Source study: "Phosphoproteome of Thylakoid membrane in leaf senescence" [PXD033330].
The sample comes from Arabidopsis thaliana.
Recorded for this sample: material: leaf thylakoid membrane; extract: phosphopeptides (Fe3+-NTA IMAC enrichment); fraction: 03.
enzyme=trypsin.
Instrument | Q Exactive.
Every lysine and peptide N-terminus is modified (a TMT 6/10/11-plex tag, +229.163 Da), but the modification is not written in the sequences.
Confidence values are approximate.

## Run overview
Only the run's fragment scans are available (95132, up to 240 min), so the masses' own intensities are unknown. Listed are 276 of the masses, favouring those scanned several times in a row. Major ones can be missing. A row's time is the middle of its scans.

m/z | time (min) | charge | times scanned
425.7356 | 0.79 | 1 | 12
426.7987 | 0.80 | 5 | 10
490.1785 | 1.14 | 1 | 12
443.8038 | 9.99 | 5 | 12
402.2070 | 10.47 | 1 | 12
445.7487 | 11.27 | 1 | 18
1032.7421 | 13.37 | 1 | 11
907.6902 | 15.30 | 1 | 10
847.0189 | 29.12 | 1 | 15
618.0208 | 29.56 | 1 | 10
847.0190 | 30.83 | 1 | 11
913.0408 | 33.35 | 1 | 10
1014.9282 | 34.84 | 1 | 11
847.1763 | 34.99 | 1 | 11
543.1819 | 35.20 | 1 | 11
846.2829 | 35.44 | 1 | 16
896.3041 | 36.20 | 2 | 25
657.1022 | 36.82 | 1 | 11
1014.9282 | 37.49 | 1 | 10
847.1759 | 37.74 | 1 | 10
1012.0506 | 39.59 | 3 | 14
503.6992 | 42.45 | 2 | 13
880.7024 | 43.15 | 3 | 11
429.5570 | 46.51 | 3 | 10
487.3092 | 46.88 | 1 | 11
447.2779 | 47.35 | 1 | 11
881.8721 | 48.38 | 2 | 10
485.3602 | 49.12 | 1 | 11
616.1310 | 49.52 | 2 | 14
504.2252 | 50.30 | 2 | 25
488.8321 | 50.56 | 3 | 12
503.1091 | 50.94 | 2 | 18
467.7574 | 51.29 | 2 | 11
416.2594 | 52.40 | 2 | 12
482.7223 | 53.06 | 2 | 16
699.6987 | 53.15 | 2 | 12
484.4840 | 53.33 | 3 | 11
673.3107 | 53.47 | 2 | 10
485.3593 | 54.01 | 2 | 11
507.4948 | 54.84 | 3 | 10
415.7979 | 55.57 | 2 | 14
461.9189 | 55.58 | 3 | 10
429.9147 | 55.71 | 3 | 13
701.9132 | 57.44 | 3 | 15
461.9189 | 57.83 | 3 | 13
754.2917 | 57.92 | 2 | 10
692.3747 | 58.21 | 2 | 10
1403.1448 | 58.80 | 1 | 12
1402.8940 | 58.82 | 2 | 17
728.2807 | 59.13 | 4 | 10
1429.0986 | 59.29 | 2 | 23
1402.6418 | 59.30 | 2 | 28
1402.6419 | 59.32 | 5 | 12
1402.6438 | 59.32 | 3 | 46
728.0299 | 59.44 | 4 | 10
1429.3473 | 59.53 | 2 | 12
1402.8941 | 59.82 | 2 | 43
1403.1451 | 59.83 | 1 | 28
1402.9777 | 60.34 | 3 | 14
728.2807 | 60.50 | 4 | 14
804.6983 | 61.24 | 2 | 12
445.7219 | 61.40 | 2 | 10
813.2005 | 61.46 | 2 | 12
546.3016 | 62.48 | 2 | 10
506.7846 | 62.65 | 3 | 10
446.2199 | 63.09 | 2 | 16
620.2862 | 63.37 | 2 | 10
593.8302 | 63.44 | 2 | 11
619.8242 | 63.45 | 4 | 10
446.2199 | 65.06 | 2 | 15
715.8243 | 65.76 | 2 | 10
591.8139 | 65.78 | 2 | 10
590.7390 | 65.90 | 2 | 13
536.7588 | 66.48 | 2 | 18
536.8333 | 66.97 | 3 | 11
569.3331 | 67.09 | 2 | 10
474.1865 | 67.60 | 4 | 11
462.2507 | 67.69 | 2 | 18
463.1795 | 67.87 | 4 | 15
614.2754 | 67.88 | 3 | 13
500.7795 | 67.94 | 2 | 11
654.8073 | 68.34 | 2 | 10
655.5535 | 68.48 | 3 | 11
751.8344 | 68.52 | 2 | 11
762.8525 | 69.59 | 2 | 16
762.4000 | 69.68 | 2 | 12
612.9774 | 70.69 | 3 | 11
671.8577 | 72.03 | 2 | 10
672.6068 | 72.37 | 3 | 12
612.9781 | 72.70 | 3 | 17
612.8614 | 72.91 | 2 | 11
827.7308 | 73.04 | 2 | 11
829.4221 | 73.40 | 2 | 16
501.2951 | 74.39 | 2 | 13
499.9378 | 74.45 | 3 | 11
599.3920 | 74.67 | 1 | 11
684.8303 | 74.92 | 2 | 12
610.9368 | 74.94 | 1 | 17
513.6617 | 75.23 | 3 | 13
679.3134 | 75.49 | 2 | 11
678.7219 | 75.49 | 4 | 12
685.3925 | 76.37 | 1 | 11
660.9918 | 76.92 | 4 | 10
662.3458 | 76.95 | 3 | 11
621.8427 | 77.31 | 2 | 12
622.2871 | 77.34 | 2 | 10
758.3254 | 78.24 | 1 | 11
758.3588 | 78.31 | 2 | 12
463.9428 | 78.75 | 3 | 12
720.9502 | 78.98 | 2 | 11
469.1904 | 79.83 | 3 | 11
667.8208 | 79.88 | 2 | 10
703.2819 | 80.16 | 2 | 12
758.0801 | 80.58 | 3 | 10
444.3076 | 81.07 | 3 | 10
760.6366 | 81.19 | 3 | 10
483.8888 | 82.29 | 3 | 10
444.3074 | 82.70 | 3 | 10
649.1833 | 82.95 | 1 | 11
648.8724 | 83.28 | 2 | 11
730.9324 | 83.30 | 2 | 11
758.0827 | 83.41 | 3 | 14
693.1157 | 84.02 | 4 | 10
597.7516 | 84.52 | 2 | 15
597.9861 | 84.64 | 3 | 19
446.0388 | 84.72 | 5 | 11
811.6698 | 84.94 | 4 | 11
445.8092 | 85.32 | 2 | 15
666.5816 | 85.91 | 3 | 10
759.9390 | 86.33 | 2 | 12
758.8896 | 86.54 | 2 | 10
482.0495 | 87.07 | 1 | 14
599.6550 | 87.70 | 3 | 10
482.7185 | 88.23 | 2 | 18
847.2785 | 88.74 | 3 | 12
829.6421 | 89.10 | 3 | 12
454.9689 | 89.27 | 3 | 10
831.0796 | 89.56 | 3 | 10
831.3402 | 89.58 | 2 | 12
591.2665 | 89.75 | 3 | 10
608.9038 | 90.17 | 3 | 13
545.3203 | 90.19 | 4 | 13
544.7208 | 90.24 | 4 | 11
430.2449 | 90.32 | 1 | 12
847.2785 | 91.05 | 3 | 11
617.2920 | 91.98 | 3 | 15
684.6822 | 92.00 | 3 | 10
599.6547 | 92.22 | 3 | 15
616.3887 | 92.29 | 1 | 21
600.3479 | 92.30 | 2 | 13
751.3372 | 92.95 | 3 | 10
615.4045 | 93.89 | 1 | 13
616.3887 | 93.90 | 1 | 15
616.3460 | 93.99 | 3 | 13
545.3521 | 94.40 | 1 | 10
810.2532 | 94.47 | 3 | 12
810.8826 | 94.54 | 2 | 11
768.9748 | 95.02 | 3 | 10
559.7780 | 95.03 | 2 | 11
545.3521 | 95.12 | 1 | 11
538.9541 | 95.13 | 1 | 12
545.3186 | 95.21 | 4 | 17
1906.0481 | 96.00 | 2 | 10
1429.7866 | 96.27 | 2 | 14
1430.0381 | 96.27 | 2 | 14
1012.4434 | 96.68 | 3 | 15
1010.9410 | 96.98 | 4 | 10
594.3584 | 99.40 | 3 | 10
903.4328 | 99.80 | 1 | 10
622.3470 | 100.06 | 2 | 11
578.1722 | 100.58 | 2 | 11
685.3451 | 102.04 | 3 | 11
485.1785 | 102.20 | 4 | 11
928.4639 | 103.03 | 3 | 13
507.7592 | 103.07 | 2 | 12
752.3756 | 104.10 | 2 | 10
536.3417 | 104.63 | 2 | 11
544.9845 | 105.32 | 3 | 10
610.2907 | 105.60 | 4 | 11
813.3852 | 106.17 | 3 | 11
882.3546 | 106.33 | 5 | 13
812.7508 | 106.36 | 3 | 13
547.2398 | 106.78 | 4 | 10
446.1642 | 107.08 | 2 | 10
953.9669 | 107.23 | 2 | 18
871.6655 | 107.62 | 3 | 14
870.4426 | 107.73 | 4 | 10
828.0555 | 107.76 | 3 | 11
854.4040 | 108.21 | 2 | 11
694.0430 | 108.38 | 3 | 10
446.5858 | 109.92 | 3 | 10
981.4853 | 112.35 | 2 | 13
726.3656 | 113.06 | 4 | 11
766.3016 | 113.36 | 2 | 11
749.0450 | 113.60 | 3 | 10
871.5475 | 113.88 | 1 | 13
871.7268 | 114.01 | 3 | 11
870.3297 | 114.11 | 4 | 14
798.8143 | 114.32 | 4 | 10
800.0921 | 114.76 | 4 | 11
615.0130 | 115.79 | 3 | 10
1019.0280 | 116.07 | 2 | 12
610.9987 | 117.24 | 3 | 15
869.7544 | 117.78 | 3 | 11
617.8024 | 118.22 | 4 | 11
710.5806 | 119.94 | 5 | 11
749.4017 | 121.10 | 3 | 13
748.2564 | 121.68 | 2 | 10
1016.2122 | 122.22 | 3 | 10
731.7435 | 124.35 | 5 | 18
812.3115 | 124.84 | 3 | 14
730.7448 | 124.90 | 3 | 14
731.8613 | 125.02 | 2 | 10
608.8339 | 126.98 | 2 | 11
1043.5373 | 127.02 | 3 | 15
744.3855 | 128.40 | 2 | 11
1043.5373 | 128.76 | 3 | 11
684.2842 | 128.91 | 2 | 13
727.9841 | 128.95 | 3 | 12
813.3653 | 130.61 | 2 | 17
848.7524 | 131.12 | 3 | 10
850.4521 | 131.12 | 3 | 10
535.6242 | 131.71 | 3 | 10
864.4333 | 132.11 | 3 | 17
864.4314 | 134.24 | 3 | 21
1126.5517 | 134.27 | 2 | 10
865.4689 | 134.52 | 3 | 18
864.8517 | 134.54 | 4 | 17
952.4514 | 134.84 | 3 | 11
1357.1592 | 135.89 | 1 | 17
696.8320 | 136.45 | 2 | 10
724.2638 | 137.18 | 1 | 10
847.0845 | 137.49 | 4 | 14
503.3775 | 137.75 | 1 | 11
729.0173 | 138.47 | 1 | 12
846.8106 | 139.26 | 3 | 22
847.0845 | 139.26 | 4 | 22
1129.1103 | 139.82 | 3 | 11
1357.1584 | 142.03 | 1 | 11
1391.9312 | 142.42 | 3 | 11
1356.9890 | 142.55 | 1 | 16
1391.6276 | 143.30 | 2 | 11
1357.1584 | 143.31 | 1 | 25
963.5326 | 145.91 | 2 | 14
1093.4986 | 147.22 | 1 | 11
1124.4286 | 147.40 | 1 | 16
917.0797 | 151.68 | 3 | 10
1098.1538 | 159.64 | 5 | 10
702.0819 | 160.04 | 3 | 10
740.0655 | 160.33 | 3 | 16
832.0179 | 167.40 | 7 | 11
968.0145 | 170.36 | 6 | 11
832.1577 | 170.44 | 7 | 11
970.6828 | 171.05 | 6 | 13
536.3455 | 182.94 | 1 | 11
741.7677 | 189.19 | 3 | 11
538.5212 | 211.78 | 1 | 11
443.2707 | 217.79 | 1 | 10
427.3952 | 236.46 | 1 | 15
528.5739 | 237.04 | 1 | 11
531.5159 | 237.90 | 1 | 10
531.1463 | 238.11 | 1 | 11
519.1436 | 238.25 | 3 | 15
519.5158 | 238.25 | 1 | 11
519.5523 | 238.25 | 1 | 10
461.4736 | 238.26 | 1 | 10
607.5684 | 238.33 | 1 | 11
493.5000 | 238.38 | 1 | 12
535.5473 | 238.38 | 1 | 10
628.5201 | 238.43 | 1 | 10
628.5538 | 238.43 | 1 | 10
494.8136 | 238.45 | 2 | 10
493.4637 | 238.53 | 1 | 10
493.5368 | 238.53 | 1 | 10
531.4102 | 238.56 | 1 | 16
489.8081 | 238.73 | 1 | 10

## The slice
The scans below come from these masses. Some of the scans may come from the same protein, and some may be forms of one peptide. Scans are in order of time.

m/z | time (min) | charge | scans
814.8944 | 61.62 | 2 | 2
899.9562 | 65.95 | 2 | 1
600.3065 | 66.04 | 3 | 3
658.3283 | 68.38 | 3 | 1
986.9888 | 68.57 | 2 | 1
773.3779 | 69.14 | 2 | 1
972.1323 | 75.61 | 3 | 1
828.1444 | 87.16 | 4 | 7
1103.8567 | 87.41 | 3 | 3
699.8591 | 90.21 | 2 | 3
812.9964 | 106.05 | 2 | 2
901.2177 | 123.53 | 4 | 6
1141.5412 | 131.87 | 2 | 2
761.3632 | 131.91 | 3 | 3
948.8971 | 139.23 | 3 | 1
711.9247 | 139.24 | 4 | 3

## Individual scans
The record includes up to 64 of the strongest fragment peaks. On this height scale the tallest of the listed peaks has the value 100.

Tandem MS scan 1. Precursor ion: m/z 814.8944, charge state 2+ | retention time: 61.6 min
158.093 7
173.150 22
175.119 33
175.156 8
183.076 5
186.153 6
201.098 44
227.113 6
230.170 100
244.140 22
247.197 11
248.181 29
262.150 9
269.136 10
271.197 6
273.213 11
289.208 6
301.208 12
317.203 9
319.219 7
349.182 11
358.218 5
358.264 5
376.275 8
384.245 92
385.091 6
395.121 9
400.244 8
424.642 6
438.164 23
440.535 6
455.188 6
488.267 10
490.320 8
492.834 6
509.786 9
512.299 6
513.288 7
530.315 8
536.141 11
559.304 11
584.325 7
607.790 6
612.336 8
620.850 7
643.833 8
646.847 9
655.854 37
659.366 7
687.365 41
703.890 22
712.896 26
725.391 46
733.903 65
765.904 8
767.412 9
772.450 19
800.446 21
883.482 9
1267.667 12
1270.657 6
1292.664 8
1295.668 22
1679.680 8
Match: SGGGAQLM[Oxidation]PSRS[Phospho]R 75% or SGGGAQLM[Oxidation]PS[Phospho]RSR 20%
Fragment annotation under the best match: 158.093 = y(1)-17 | 175.119 = y(1) | 230.170 = whole tag | 244.140 = y(2)-98 | 289.208 = a(1) | 317.203 = b(1) | 400.244 = y(3)-98 | 488.267 = b(4) | 559.304 = b(5) | 584.325 = y(5)-98 | 659.366 = a(6) | 687.365 = b(6) | 765.904 = precursor-98^2+ | 772.450 = a(7) | 800.446 = b(7) | 883.482 = b(8)-64

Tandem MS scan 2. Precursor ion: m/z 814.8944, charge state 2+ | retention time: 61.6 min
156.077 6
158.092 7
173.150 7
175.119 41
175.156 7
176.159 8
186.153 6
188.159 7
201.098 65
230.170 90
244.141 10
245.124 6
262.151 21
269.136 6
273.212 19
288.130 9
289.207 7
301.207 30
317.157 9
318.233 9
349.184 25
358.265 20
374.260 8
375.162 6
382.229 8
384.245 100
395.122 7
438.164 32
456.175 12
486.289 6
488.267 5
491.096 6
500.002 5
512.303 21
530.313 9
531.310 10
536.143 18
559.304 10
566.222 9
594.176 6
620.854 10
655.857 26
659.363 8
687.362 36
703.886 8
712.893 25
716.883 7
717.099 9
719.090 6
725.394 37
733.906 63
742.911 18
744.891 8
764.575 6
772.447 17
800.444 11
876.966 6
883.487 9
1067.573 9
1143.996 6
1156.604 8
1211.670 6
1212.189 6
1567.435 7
Match: SGGGAQLM[Oxidation]PS[Phospho]RSR 85% or SGGGAQLM[Oxidation]PSRS[Phospho]R 5%
Fragment annotation under the best match: 158.092 = y(1)-17 | 175.119 = y(1) | 230.170 = whole tag | 244.141 = y(2)-18 | 245.124 = y(2)-17 | 262.151 = y(2) | 289.207 = a(1) | 488.267 = b(4) | 531.310 = a(5) | 559.304 = b(5) | 659.363 = a(6) | 687.362 = b(6) | 772.447 = a(7) | 800.444 = b(7) | 883.487 = b(8)-64

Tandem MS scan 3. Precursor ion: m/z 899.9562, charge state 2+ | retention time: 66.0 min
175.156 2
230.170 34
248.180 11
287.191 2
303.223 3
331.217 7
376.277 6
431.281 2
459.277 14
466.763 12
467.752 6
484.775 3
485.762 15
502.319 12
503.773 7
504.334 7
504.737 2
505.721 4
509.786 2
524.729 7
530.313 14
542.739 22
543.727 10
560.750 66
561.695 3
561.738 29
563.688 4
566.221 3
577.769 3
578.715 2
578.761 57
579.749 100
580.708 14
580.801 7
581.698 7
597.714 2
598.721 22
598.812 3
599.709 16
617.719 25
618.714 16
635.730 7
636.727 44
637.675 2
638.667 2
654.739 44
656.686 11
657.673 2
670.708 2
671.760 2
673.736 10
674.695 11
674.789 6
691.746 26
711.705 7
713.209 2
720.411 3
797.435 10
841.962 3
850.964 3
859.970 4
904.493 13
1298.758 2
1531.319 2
Match: TQAPST[Phospho]PSSEQK 60% or TQAPS[Phospho]TPSSEQK 30%
Fragment annotation under the best match: 230.170 = whole tag | 303.223 = a(1) | 331.217 = b(1) | 376.277 = y(1) | 431.281 = a(2) | 459.277 = b(2) | 502.319 = a(3) | 504.334 = y(2) | 530.313 = b(3) | 577.769 = y(8)-18^2+ | 720.411 = y(4) | 797.435 = b(6)-98 | 850.964 = precursor-98^2+ | 904.493 = y(6)

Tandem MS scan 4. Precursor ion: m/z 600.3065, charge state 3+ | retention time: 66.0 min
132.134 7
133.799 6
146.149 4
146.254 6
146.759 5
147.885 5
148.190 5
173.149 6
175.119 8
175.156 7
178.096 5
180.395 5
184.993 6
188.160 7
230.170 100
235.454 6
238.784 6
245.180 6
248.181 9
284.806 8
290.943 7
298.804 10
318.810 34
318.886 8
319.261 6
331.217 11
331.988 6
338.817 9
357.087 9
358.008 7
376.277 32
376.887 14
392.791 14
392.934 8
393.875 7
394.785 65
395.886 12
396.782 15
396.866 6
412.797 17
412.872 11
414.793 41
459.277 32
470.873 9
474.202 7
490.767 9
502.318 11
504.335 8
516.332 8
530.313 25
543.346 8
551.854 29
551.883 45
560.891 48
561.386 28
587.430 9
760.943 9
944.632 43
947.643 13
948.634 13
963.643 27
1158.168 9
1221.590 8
Match: TQAPST[Phospho]PSSEQK 65% or TQAPS[Phospho]TPSSEQK 10% or TQAPSTPSS[Phospho]EQK 10% or TQAPSTPS[Phospho]SEQK 5%
Fragment annotation under the best match: 230.170 = whole tag | 331.217 = b(1) | 376.277 = y(1) | 459.277 = b(2) | 502.318 = a(3) | 504.335 = y(2) | 530.313 = b(3)

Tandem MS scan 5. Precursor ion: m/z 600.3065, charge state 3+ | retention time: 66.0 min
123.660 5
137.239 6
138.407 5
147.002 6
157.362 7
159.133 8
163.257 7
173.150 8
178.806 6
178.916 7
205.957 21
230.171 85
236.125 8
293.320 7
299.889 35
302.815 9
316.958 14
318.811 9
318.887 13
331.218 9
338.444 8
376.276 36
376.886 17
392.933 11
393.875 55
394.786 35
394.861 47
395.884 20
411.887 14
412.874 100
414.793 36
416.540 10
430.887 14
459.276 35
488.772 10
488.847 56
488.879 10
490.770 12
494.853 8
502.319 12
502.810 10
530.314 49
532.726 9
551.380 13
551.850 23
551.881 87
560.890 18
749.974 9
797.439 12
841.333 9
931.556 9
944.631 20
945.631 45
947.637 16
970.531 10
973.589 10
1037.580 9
Match: TQAPST[Phospho]PSSEQK 60% or TQAPS[Phospho]TPSSEQK 20% or TQAPSTPSS[Phospho]EQK 5%
Fragment annotation under the best match: 230.171 = whole tag | 331.218 = b(1) | 376.276 = y(1) | 459.276 = b(2) | 502.319 = a(3) | 530.314 = b(3) | 797.439 = b(6)-98

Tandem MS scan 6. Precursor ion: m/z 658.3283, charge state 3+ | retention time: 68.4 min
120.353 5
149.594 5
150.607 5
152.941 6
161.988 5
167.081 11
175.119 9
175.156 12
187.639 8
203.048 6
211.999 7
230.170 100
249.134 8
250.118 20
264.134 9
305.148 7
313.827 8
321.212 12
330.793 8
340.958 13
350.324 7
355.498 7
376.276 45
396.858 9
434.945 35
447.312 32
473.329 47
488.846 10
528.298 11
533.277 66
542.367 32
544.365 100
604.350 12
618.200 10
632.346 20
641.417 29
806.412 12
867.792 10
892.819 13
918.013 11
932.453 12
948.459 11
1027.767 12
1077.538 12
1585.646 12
Match: SSEVSSGSSQS[Phospho]PPAK 65% or SSEVSSGS[Phospho]SQSPPAK 20% or SSEVSSGSS[Phospho]QSPPAK 5% or SSEVS[Phospho]SGSSQSPPAK 5%
Fragment annotation under the best match: 230.170 = whole tag | 321.212 = y(4)^2+ | 376.276 = y(1) | 447.312 = y(2) | 533.277 = b(3) | 544.365 = y(3) | 604.350 = a(4) | 632.346 = b(4) | 641.417 = y(4) | 806.412 = b(6) | 932.453 = b(8)-18

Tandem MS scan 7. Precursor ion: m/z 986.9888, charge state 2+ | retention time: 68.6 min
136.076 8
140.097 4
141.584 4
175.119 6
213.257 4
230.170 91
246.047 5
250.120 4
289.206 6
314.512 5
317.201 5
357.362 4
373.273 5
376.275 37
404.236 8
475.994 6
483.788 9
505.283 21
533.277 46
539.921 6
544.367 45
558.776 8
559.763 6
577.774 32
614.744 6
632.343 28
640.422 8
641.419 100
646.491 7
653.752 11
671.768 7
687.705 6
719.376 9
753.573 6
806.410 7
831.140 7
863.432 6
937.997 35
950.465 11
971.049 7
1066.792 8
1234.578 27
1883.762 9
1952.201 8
Match: SSEVSSGSSQS[Phospho]PPAK 85% or SSEVSSGSS[Phospho]QSPPAK 15%
Fragment annotation under the best match: 230.170 = whole tag | 289.206 = a(1) | 317.201 = b(1) | 376.275 = y(1) | 404.236 = b(2) | 505.283 = a(3) | 533.277 = b(3) | 544.367 = y(3) | 632.343 = b(4) | 641.419 = y(4) | 719.376 = b(5) | 806.410 = b(6) | 863.432 = b(7) | 937.997 = precursor-98^2+ | 950.465 = b(8) | 1234.578 = b(11)-98

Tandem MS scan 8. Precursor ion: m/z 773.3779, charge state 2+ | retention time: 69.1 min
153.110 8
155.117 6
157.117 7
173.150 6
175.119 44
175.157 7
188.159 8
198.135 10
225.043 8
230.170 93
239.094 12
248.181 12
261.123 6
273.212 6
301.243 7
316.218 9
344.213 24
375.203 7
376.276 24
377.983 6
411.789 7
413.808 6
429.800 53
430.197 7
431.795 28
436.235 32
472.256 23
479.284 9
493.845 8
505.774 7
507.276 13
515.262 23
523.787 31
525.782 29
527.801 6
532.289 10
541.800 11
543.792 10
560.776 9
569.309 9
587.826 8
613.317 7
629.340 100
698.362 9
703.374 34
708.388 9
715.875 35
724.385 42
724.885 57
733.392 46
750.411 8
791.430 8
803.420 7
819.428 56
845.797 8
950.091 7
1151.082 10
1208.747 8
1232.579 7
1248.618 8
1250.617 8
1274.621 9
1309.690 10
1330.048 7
Match: NYSRS[Phospho]PPPYR 99%
Fragment annotation: 175.119 = y(1) | 230.170 = whole tag | 316.218 = a(1) | 344.213 = b(1) | 479.284 = a(2) | 507.276 = b(2) | 515.262 = y(4)-17 | 532.289 = y(4) | 629.340 = y(5) | 698.362 = y(6)-98 | 724.385 = precursor-98^2+ | 724.885 = precursor-98^2+ 13C | 750.411 = b(4) | 819.428 = b(5)-98

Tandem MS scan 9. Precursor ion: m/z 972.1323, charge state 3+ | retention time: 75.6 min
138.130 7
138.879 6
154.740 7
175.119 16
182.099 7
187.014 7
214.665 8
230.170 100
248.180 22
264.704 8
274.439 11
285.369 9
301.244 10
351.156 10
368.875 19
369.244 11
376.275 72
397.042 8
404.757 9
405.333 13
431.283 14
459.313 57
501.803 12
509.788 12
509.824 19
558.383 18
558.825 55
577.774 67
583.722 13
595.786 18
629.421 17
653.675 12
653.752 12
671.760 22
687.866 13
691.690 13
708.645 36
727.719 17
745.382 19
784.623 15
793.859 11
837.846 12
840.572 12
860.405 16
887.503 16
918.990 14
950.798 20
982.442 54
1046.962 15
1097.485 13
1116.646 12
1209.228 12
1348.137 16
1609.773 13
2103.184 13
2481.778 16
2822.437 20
Match: RKEEDEEDDDEDEEAVM[Oxidation]K 90%
Fragment annotation: 230.170 = whole tag | 376.275 = y(1) | 459.313 = y(2)-64 | 558.383 = y(3)-64 | 558.825 = b(5)^2+ | 629.421 = y(4)-64 | 687.866 = b(7)^2+ | 745.382 = b(8)^2+ | 860.405 = b(10)^2+ | 887.503 = y(6)-64 | 950.798 = precursor-64^3+ | 982.442 = b(12)^2+ | 1046.962 = b(13)^2+ | 1116.646 = b(5)

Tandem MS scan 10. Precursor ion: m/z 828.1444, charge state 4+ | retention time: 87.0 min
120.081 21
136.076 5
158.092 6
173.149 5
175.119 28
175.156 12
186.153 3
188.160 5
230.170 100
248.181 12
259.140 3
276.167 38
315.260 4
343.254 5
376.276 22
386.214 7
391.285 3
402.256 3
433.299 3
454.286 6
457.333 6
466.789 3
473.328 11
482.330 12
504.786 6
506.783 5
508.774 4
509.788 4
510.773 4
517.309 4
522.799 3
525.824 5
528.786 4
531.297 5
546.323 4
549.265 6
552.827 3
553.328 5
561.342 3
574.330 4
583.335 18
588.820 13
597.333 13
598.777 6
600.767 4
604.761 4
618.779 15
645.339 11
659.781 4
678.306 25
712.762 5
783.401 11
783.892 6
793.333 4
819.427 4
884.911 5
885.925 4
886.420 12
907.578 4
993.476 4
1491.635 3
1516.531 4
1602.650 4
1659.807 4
Match: IRPAGS[Phospho]REDM[Oxidation]TFGAEESKDESGETR 85%
Fragment annotation: 120.081 = F immonium | 158.092 = y(1)-17 | 175.119 = y(1) | 230.170 = whole tag | 259.140 = y(2)-17 | 276.167 = y(2) | 315.260 = a(1) | 343.254 = b(1) | 482.330 = b(2)-17 | 549.265 = y(5) | 597.333 = b(9)-98^2+ | 678.306 = y(6) | 793.333 = y(7) | 885.925 = y(14)^2+

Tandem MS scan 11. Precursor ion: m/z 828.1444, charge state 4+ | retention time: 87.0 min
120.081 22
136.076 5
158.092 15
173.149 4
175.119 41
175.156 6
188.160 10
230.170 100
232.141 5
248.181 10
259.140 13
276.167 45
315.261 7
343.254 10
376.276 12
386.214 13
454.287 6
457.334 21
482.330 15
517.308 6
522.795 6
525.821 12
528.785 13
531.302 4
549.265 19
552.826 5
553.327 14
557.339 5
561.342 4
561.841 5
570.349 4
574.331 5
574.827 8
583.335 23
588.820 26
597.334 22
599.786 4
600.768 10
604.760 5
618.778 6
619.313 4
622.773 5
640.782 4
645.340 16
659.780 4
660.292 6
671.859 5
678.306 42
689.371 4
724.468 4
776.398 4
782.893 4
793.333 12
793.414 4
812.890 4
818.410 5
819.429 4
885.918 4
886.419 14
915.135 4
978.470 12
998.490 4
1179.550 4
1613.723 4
The same precursor as scan 10 and at about the same time. The peaks in common include scan 10's b(1), y(1), y(2), y(5), y(6), y(7) and y(14)^2+.
Match: IRPAGS[Phospho]REDM[Oxidation]TFGAEESKDESGETR 85%
Fragment annotation: 120.081 = F immonium | 158.092 = y(1)-17 | 175.119 = y(1) | 230.170 = whole tag | 259.140 = y(2)-17 | 276.167 = y(2) | 315.261 = a(1) | 343.254 = b(1) | 482.330 = b(2)-17 | 549.265 = y(5) | 597.334 = b(9)-98^2+ | 619.313 = y(9)^2+ | 660.292 = y(6)-18 | 678.306 = y(6) | 689.371 = int. ESKD | 724.468 = b(5) | 793.333 = y(7) | 885.918 = y(14)^2+

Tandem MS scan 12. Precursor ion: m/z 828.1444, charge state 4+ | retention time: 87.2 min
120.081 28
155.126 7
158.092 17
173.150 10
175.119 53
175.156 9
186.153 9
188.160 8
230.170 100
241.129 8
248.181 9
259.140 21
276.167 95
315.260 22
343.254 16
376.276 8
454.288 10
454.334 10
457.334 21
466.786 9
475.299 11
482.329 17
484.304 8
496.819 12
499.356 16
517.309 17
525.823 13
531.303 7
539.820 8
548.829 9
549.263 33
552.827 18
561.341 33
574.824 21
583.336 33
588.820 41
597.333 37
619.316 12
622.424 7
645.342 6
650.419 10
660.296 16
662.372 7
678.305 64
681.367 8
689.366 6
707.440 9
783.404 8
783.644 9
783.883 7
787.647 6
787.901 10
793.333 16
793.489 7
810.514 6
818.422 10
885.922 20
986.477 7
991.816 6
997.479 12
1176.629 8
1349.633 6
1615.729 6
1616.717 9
Same precursor as scan 10 and at about the same time. Recurring here: scan 10's b(1), y(1), y(2), y(5), y(6), y(7) and y(14)^2+.
Match: IRPAGS[Phospho]REDM[Oxidation]TFGAEESKDESGETR 95%
Fragment annotation: 120.081 = F immonium | 158.092 = y(1)-17 | 175.119 = y(1) | 230.170 = whole tag | 259.140 = y(2)-17 | 276.167 = y(2) | 315.260 = a(1) | 343.254 = b(1) | 475.299 = b(7)-98^2+ | 482.329 = b(2)-17 | 499.356 = b(2) | 539.820 = b(8)-98^2+ | 549.263 = y(5) | 597.333 = b(9)-98^2+ | 619.316 = y(9)^2+ | 650.419 = b(4)-17 | 660.296 = y(6)-18 | 678.305 = y(6) | 689.366 = int. ESKD | 707.440 = b(5)-17 | 783.883 = y(12)^2+ | 793.333 = y(7) | 793.489 = b(6)-98 | 885.922 = y(14)^2+ | 1349.633 = y(10)-17

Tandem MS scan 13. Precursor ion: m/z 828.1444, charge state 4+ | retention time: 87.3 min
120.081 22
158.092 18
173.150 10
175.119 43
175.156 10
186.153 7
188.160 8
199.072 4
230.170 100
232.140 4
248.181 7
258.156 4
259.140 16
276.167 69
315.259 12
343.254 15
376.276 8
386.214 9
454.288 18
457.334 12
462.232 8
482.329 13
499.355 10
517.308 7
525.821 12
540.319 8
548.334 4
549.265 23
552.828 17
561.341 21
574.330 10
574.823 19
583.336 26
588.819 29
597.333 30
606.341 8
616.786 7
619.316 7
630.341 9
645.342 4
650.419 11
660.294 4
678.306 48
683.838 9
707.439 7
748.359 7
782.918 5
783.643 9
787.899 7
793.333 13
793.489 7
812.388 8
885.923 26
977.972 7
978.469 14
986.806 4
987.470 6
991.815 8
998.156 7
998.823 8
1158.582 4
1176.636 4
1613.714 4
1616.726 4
Same precursor as scan 10 and at about the same time. Recurring here: scan 10's b(1), y(1), y(2), y(5), y(6), y(7) and y(14)^2+.
Match: IRPAGS[Phospho]REDM[Oxidation]TFGAEESKDESGETR 70% or IRPAGSREDM[Oxidation]T[Phospho]FGAEESKDESGETR 25%
Fragment annotation under the best match: 120.081 = F immonium | 158.092 = y(1)-17 | 175.119 = y(1) | 230.170 = whole tag | 258.156 = y(2)-18 | 259.140 = y(2)-17 | 276.167 = y(2) | 315.259 = a(1) | 343.254 = b(1) | 462.232 = y(4) | 482.329 = b(2)-17 | 499.355 = b(2) | 549.265 = y(5) | 597.333 = b(9)-98^2+ | 619.316 = y(9)^2+ | 650.419 = b(4)-17 | 660.294 = y(6)-18 | 678.306 = y(6) | 683.838 = y(10)^2+ | 707.439 = b(5)-17 | 748.359 = y(11)^2+ | 793.333 = y(7) | 793.489 = b(6)-98 | 812.388 = y(13)^2+ | 885.923 = y(14)^2+

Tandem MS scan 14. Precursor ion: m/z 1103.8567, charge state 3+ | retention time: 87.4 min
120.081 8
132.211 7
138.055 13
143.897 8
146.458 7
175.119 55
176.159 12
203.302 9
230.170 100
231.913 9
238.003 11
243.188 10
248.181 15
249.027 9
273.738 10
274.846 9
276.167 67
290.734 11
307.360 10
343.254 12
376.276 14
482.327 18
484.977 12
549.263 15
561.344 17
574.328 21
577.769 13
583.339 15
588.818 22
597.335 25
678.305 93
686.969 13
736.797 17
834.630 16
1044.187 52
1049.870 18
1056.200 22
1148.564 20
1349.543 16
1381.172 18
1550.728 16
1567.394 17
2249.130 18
Same neutral mass as scan 10, in a different charge state and at about the same time. Shared peaks include that scan's b(1), y(1), y(2), y(5) and y(6).
Match: IRPAGS[Phospho]REDM[Oxidation]TFGAEESKDESGETR 85%
Fragment annotation: 120.081 = F immonium | 175.119 = y(1) | 230.170 = whole tag | 276.167 = y(2) | 343.254 = b(1) | 482.327 = b(2)-17 | 549.263 = y(5) | 597.335 = b(9)-98^2+ | 678.305 = y(6)

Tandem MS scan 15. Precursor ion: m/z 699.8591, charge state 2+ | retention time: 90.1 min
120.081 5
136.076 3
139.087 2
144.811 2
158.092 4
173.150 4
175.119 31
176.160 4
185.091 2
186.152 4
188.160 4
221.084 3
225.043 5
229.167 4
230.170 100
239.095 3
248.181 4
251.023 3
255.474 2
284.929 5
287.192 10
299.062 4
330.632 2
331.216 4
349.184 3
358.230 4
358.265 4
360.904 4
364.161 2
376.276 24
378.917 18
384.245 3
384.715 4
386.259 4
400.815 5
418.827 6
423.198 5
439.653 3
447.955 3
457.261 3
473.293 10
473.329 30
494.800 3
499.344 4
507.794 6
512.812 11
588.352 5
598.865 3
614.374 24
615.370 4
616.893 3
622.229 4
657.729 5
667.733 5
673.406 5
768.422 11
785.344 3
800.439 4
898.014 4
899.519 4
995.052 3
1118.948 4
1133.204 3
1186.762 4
Match: GDLVWST[Phospho]RR 50% or GDLVWS[Phospho]TRR 45%
Fragment annotation under the best match: 158.092 = y(1)-17 | 175.119 = y(1) | 230.170 = whole tag | 287.192 = b(1) | 331.216 = y(2) | 614.374 = b(4) | 785.344 = y(5) | 800.439 = b(5) | 899.519 = y(7)-98

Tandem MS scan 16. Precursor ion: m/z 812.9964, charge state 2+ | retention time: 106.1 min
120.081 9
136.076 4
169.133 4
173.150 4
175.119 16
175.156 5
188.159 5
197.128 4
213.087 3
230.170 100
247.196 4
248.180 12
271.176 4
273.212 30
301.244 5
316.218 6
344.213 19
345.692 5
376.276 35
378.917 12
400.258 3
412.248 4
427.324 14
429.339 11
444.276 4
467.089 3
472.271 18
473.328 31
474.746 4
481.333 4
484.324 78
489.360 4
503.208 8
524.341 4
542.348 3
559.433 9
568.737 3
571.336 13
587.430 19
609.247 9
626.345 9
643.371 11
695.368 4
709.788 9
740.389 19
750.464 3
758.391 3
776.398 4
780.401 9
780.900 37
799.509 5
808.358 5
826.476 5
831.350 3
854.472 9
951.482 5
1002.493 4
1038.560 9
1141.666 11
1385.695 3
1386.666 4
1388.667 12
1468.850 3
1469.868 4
Match: KPDLNDPVLR 90%
Fragment annotation: 175.119 = y(1) | 230.170 = whole tag | 271.176 = y(2)-17 | 484.324 = y(4) | 559.433 = a(1) | 571.336 = b(6)^2+ | 587.430 = b(1) | 799.509 = b(3) | 826.476 = y(7) | 1038.560 = y(9) | 1141.666 = b(6)

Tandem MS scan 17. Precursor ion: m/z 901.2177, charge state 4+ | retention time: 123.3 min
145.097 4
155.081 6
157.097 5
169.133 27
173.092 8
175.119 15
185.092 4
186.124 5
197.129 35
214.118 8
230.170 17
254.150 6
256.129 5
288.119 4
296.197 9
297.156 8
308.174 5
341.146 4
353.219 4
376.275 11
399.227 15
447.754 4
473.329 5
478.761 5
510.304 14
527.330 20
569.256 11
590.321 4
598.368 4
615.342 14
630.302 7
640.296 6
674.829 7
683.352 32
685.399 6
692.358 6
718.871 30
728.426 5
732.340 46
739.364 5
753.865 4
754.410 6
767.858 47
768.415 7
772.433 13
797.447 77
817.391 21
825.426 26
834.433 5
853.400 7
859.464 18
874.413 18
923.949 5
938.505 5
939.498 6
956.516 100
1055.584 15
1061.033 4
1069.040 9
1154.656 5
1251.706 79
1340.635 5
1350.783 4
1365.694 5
Match: NAPVHSIHGSLLAVGELLRN[Deamidated]TGEFM[Oxidation]MSRYR 15% or NAPVHSIHGSLLAVGELLRNTGEFM[Oxidation]MSRYR as its M+1 isotope 15% or NAPVHSIHGSLLAVGELLRNTGEFMM[Oxidation]SRYR as its M+1 isotope 15%
Fragment annotation under the best match: 175.119 = y(1) | 230.170 = whole tag | 615.342 = b(10)^2+ | 728.426 = b(12)^2+

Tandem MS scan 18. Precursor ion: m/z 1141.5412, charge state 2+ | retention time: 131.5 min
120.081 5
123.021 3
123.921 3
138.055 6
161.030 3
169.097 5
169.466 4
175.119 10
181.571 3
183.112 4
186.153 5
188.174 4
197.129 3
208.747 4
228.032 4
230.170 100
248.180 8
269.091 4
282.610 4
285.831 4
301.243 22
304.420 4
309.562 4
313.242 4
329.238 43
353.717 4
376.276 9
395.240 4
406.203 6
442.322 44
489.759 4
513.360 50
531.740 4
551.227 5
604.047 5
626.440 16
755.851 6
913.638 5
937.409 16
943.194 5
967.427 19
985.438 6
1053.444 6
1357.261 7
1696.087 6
Match: VLALT[Phospho]NGFGDSSSFNGSSGR 35% or VLALTNGFGDS[Phospho]SSFNGSSGR 20% or VLALTNGFGDSSS[Phospho]FNGSSGR 15% or VLALTNGFGDSS[Phospho]SFNGSSGR 15%
Fragment annotation under the best match: 120.081 = F immonium | 175.119 = y(1) | 230.170 = whole tag | 301.243 = a(1) | 329.238 = b(1) | 406.203 = y(4) | 442.322 = b(2) | 513.360 = b(3) | 626.440 = b(4) | 967.427 = y(10)-18 | 985.438 = y(10)

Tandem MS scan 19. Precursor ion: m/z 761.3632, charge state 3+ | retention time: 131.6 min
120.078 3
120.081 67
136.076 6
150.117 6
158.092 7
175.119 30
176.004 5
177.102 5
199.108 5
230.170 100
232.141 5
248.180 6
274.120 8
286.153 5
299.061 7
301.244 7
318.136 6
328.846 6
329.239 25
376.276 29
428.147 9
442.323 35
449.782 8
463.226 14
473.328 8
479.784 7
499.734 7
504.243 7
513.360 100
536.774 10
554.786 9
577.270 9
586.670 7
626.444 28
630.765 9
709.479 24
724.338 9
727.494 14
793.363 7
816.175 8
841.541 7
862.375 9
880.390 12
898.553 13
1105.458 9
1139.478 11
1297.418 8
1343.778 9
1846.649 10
Match: VLALTNGFGDSSS[Phospho]FNGSSGR 75% or VLALTNGFGDSS[Phospho]SFNGSSGR 15% or VLALTNGFGDS[Phospho]SSFNGSSGR 5%
Fragment annotation under the best match: 120.081 = F immonium | 158.092 = y(1)-17 | 175.119 = y(1) | 230.170 = whole tag | 232.141 = y(2) | 301.244 = a(1) | 329.239 = b(1) | 442.323 = b(2) | 463.226 = y(5) | 513.360 = b(3) | 577.270 = y(6) | 626.444 = b(4) | 709.479 = b(5)-18 | 724.338 = y(7) | 727.494 = b(5) | 793.363 = y(8)-98 | 841.541 = b(6) | 880.390 = y(9)-98 | 898.553 = b(7) | 1139.478 = y(12)-98

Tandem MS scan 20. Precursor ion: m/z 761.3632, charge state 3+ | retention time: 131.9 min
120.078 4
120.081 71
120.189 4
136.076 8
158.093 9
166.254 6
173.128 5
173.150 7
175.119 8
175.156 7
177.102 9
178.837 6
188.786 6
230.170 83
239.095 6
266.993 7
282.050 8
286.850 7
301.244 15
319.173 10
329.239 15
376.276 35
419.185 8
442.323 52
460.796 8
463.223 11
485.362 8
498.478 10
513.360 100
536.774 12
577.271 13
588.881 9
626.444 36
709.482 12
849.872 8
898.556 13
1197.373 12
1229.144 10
Match: VLALTNGFGDS[Phospho]SSFNGSSGR 35% or VLALTNGFGDSS[Phospho]SFNGSSGR 30% or VLALTNGFGDSSS[Phospho]FNGSSGR 25%
Fragment annotation under the best match: 120.081 = F immonium | 158.093 = y(1)-17 | 175.119 = y(1) | 230.170 = whole tag | 301.244 = a(1) | 319.173 = y(3) | 329.239 = b(1) | 442.323 = b(2) | 463.223 = y(5) | 485.362 = a(3) | 513.360 = b(3) | 577.271 = y(6) | 626.444 = b(4) | 709.482 = b(5)-18 | 898.556 = b(7)

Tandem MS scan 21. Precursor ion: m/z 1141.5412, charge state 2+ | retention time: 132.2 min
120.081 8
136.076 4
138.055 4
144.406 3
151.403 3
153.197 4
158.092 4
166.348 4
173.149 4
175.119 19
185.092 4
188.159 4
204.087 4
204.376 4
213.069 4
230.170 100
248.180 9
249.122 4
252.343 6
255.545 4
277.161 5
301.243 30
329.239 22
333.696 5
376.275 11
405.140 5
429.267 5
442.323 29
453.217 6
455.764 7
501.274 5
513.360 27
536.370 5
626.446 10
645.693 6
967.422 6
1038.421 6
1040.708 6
Match: VLALTNGFGDSSSFNGS[Phospho]SGR 20% or VLALTNGFGDS[Phospho]SSFNGSSGR 20% or VLALTNGFGDSS[Phospho]SFNGSSGR 15% or VLALTNGFGDSSS[Phospho]FNGSSGR 15%
Fragment annotation under the best match: 120.081 = F immonium | 158.092 = y(1)-17 | 175.119 = y(1) | 230.170 = whole tag | 301.243 = a(1) | 329.239 = b(1) | 442.323 = b(2) | 513.360 = b(3) | 626.446 = b(4) | 967.422 = y(10)-98

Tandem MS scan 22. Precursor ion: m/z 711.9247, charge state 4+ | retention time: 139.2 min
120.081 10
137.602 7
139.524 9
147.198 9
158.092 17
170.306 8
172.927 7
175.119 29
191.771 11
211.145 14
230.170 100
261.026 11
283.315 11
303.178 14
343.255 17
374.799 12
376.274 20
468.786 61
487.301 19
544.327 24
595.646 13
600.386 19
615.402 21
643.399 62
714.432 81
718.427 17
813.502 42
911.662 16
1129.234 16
Match: LSGGVAVIQVGAQTETELKEK 90%
Fragment annotation: 230.170 = whole tag | 343.255 = b(1) | 376.274 = y(1) | 487.301 = b(3) | 544.327 = b(4) | 600.386 = int. ELK | 615.402 = a(5) | 643.399 = b(5) | 714.432 = b(6) | 718.427 = y(8)^2+ | 813.502 = b(7)

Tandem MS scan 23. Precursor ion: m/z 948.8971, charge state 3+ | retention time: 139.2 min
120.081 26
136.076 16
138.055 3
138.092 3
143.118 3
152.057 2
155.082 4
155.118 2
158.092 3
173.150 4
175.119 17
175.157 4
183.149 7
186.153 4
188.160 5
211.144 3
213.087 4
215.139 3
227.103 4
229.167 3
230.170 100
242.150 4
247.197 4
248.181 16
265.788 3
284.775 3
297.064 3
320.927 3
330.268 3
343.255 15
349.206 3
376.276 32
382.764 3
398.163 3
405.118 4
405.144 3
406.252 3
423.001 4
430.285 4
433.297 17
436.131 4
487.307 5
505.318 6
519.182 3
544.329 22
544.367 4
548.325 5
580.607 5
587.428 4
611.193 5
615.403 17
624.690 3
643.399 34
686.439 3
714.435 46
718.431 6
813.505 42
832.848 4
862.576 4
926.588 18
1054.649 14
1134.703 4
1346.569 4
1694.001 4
The same neutral mass as scan 22, in a different charge state and at about the same time. Recurring here: scan 22's b(1), b(3), b(4), b(5), b(6), b(7), y(1) and y(8)^2+.
Match: LSGGVAVIQVGAQTETELKEK 99%
Fragment annotation: 230.170 = whole tag | 242.150 = int. IQ | 343.255 = b(1) | 376.276 = y(1) | 430.285 = b(2) | 487.307 = b(3) | 505.318 = y(2) | 544.329 = b(4) | 615.403 = a(5) | 643.399 = b(5) | 686.439 = a(6) | 714.435 = b(6) | 718.431 = y(8)^2+ | 813.505 = b(7) | 862.576 = y(3) | 926.588 = b(8) | 1054.649 = b(9)

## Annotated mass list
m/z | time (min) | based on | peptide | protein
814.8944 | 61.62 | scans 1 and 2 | SGGGAQLM[Oxidation]PS[Phospho]RSR (site uncertain) | NPY1
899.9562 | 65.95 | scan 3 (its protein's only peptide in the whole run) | TQAPST[Phospho]PSSEQK (site uncertain) | Electron carrier/iron ion-binding protein (A0A178WNL1) (rests on one peptide)
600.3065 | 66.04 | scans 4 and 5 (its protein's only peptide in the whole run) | TQAPST[Phospho]PSSEQK (site uncertain) | Electron carrier/iron ion-binding protein (A0A178WNL1) (rests on one peptide)
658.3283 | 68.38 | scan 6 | SSEVSSGSSQS[Phospho]PPAK (site uncertain) | NPY1
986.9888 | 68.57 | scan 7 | SSEVSSGSSQS[Phospho]PPAK (site uncertain) | NPY1
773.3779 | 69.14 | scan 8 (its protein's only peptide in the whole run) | NYSRS[Phospho]PPPYR | RSZ22A (rests on one peptide)
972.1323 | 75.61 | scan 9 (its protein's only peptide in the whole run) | RKEEDEEDDDEDEEAVM[Oxidation]K | TAP46 (rests on one peptide)
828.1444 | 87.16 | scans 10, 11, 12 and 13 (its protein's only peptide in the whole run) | IRPAGS[Phospho]REDM[Oxidation]TFGAEESKDESGETR | EXA1 (rests on one peptide)
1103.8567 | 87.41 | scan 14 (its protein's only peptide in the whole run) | IRPAGS[Phospho]REDM[Oxidation]TFGAEESKDESGETR | EXA1 (rests on one peptide)
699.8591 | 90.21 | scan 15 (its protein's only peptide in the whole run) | GDLVWST[Phospho]RR (site uncertain) | TOR (rests on one peptide)
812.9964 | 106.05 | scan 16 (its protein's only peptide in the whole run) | KPDLNDPVLR | petD (rests on one peptide)
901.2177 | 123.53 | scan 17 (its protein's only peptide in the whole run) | NAPVHSIHGSLLAVGELLRN[Deamidated]TGEFM[Oxidation]MSRYR (only a guess) | TOR, if the peptide is right (rests on one peptide)
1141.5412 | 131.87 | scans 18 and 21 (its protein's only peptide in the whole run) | VLALT[Phospho]NGFGDSSSFNGSSGR (site uncertain) | Hyccin (A0A178UFA2) (rests on one peptide)
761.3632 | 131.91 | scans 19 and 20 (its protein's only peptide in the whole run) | VLALTNGFGDSSS[Phospho]FNGSSGR (site uncertain) | Hyccin (A0A178UFA2) (rests on one peptide)
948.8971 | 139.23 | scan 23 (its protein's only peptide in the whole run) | LSGGVAVIQVGAQTETELKEK | CPN60B1 (or a close relative) (rests on one peptide)
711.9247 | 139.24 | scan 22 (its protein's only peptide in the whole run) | LSGGVAVIQVGAQTETELKEK | CPN60B1 (or a close relative) (rests on one peptide)

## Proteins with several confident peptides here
- Scans 1, 2, 6 and 7: 2 peptides of Phototropic-responsive NPH3 family protein NPY1 (NPY1, Q8H1D3). These scans cover residues 514-526 and 543-557 of its 571 residues.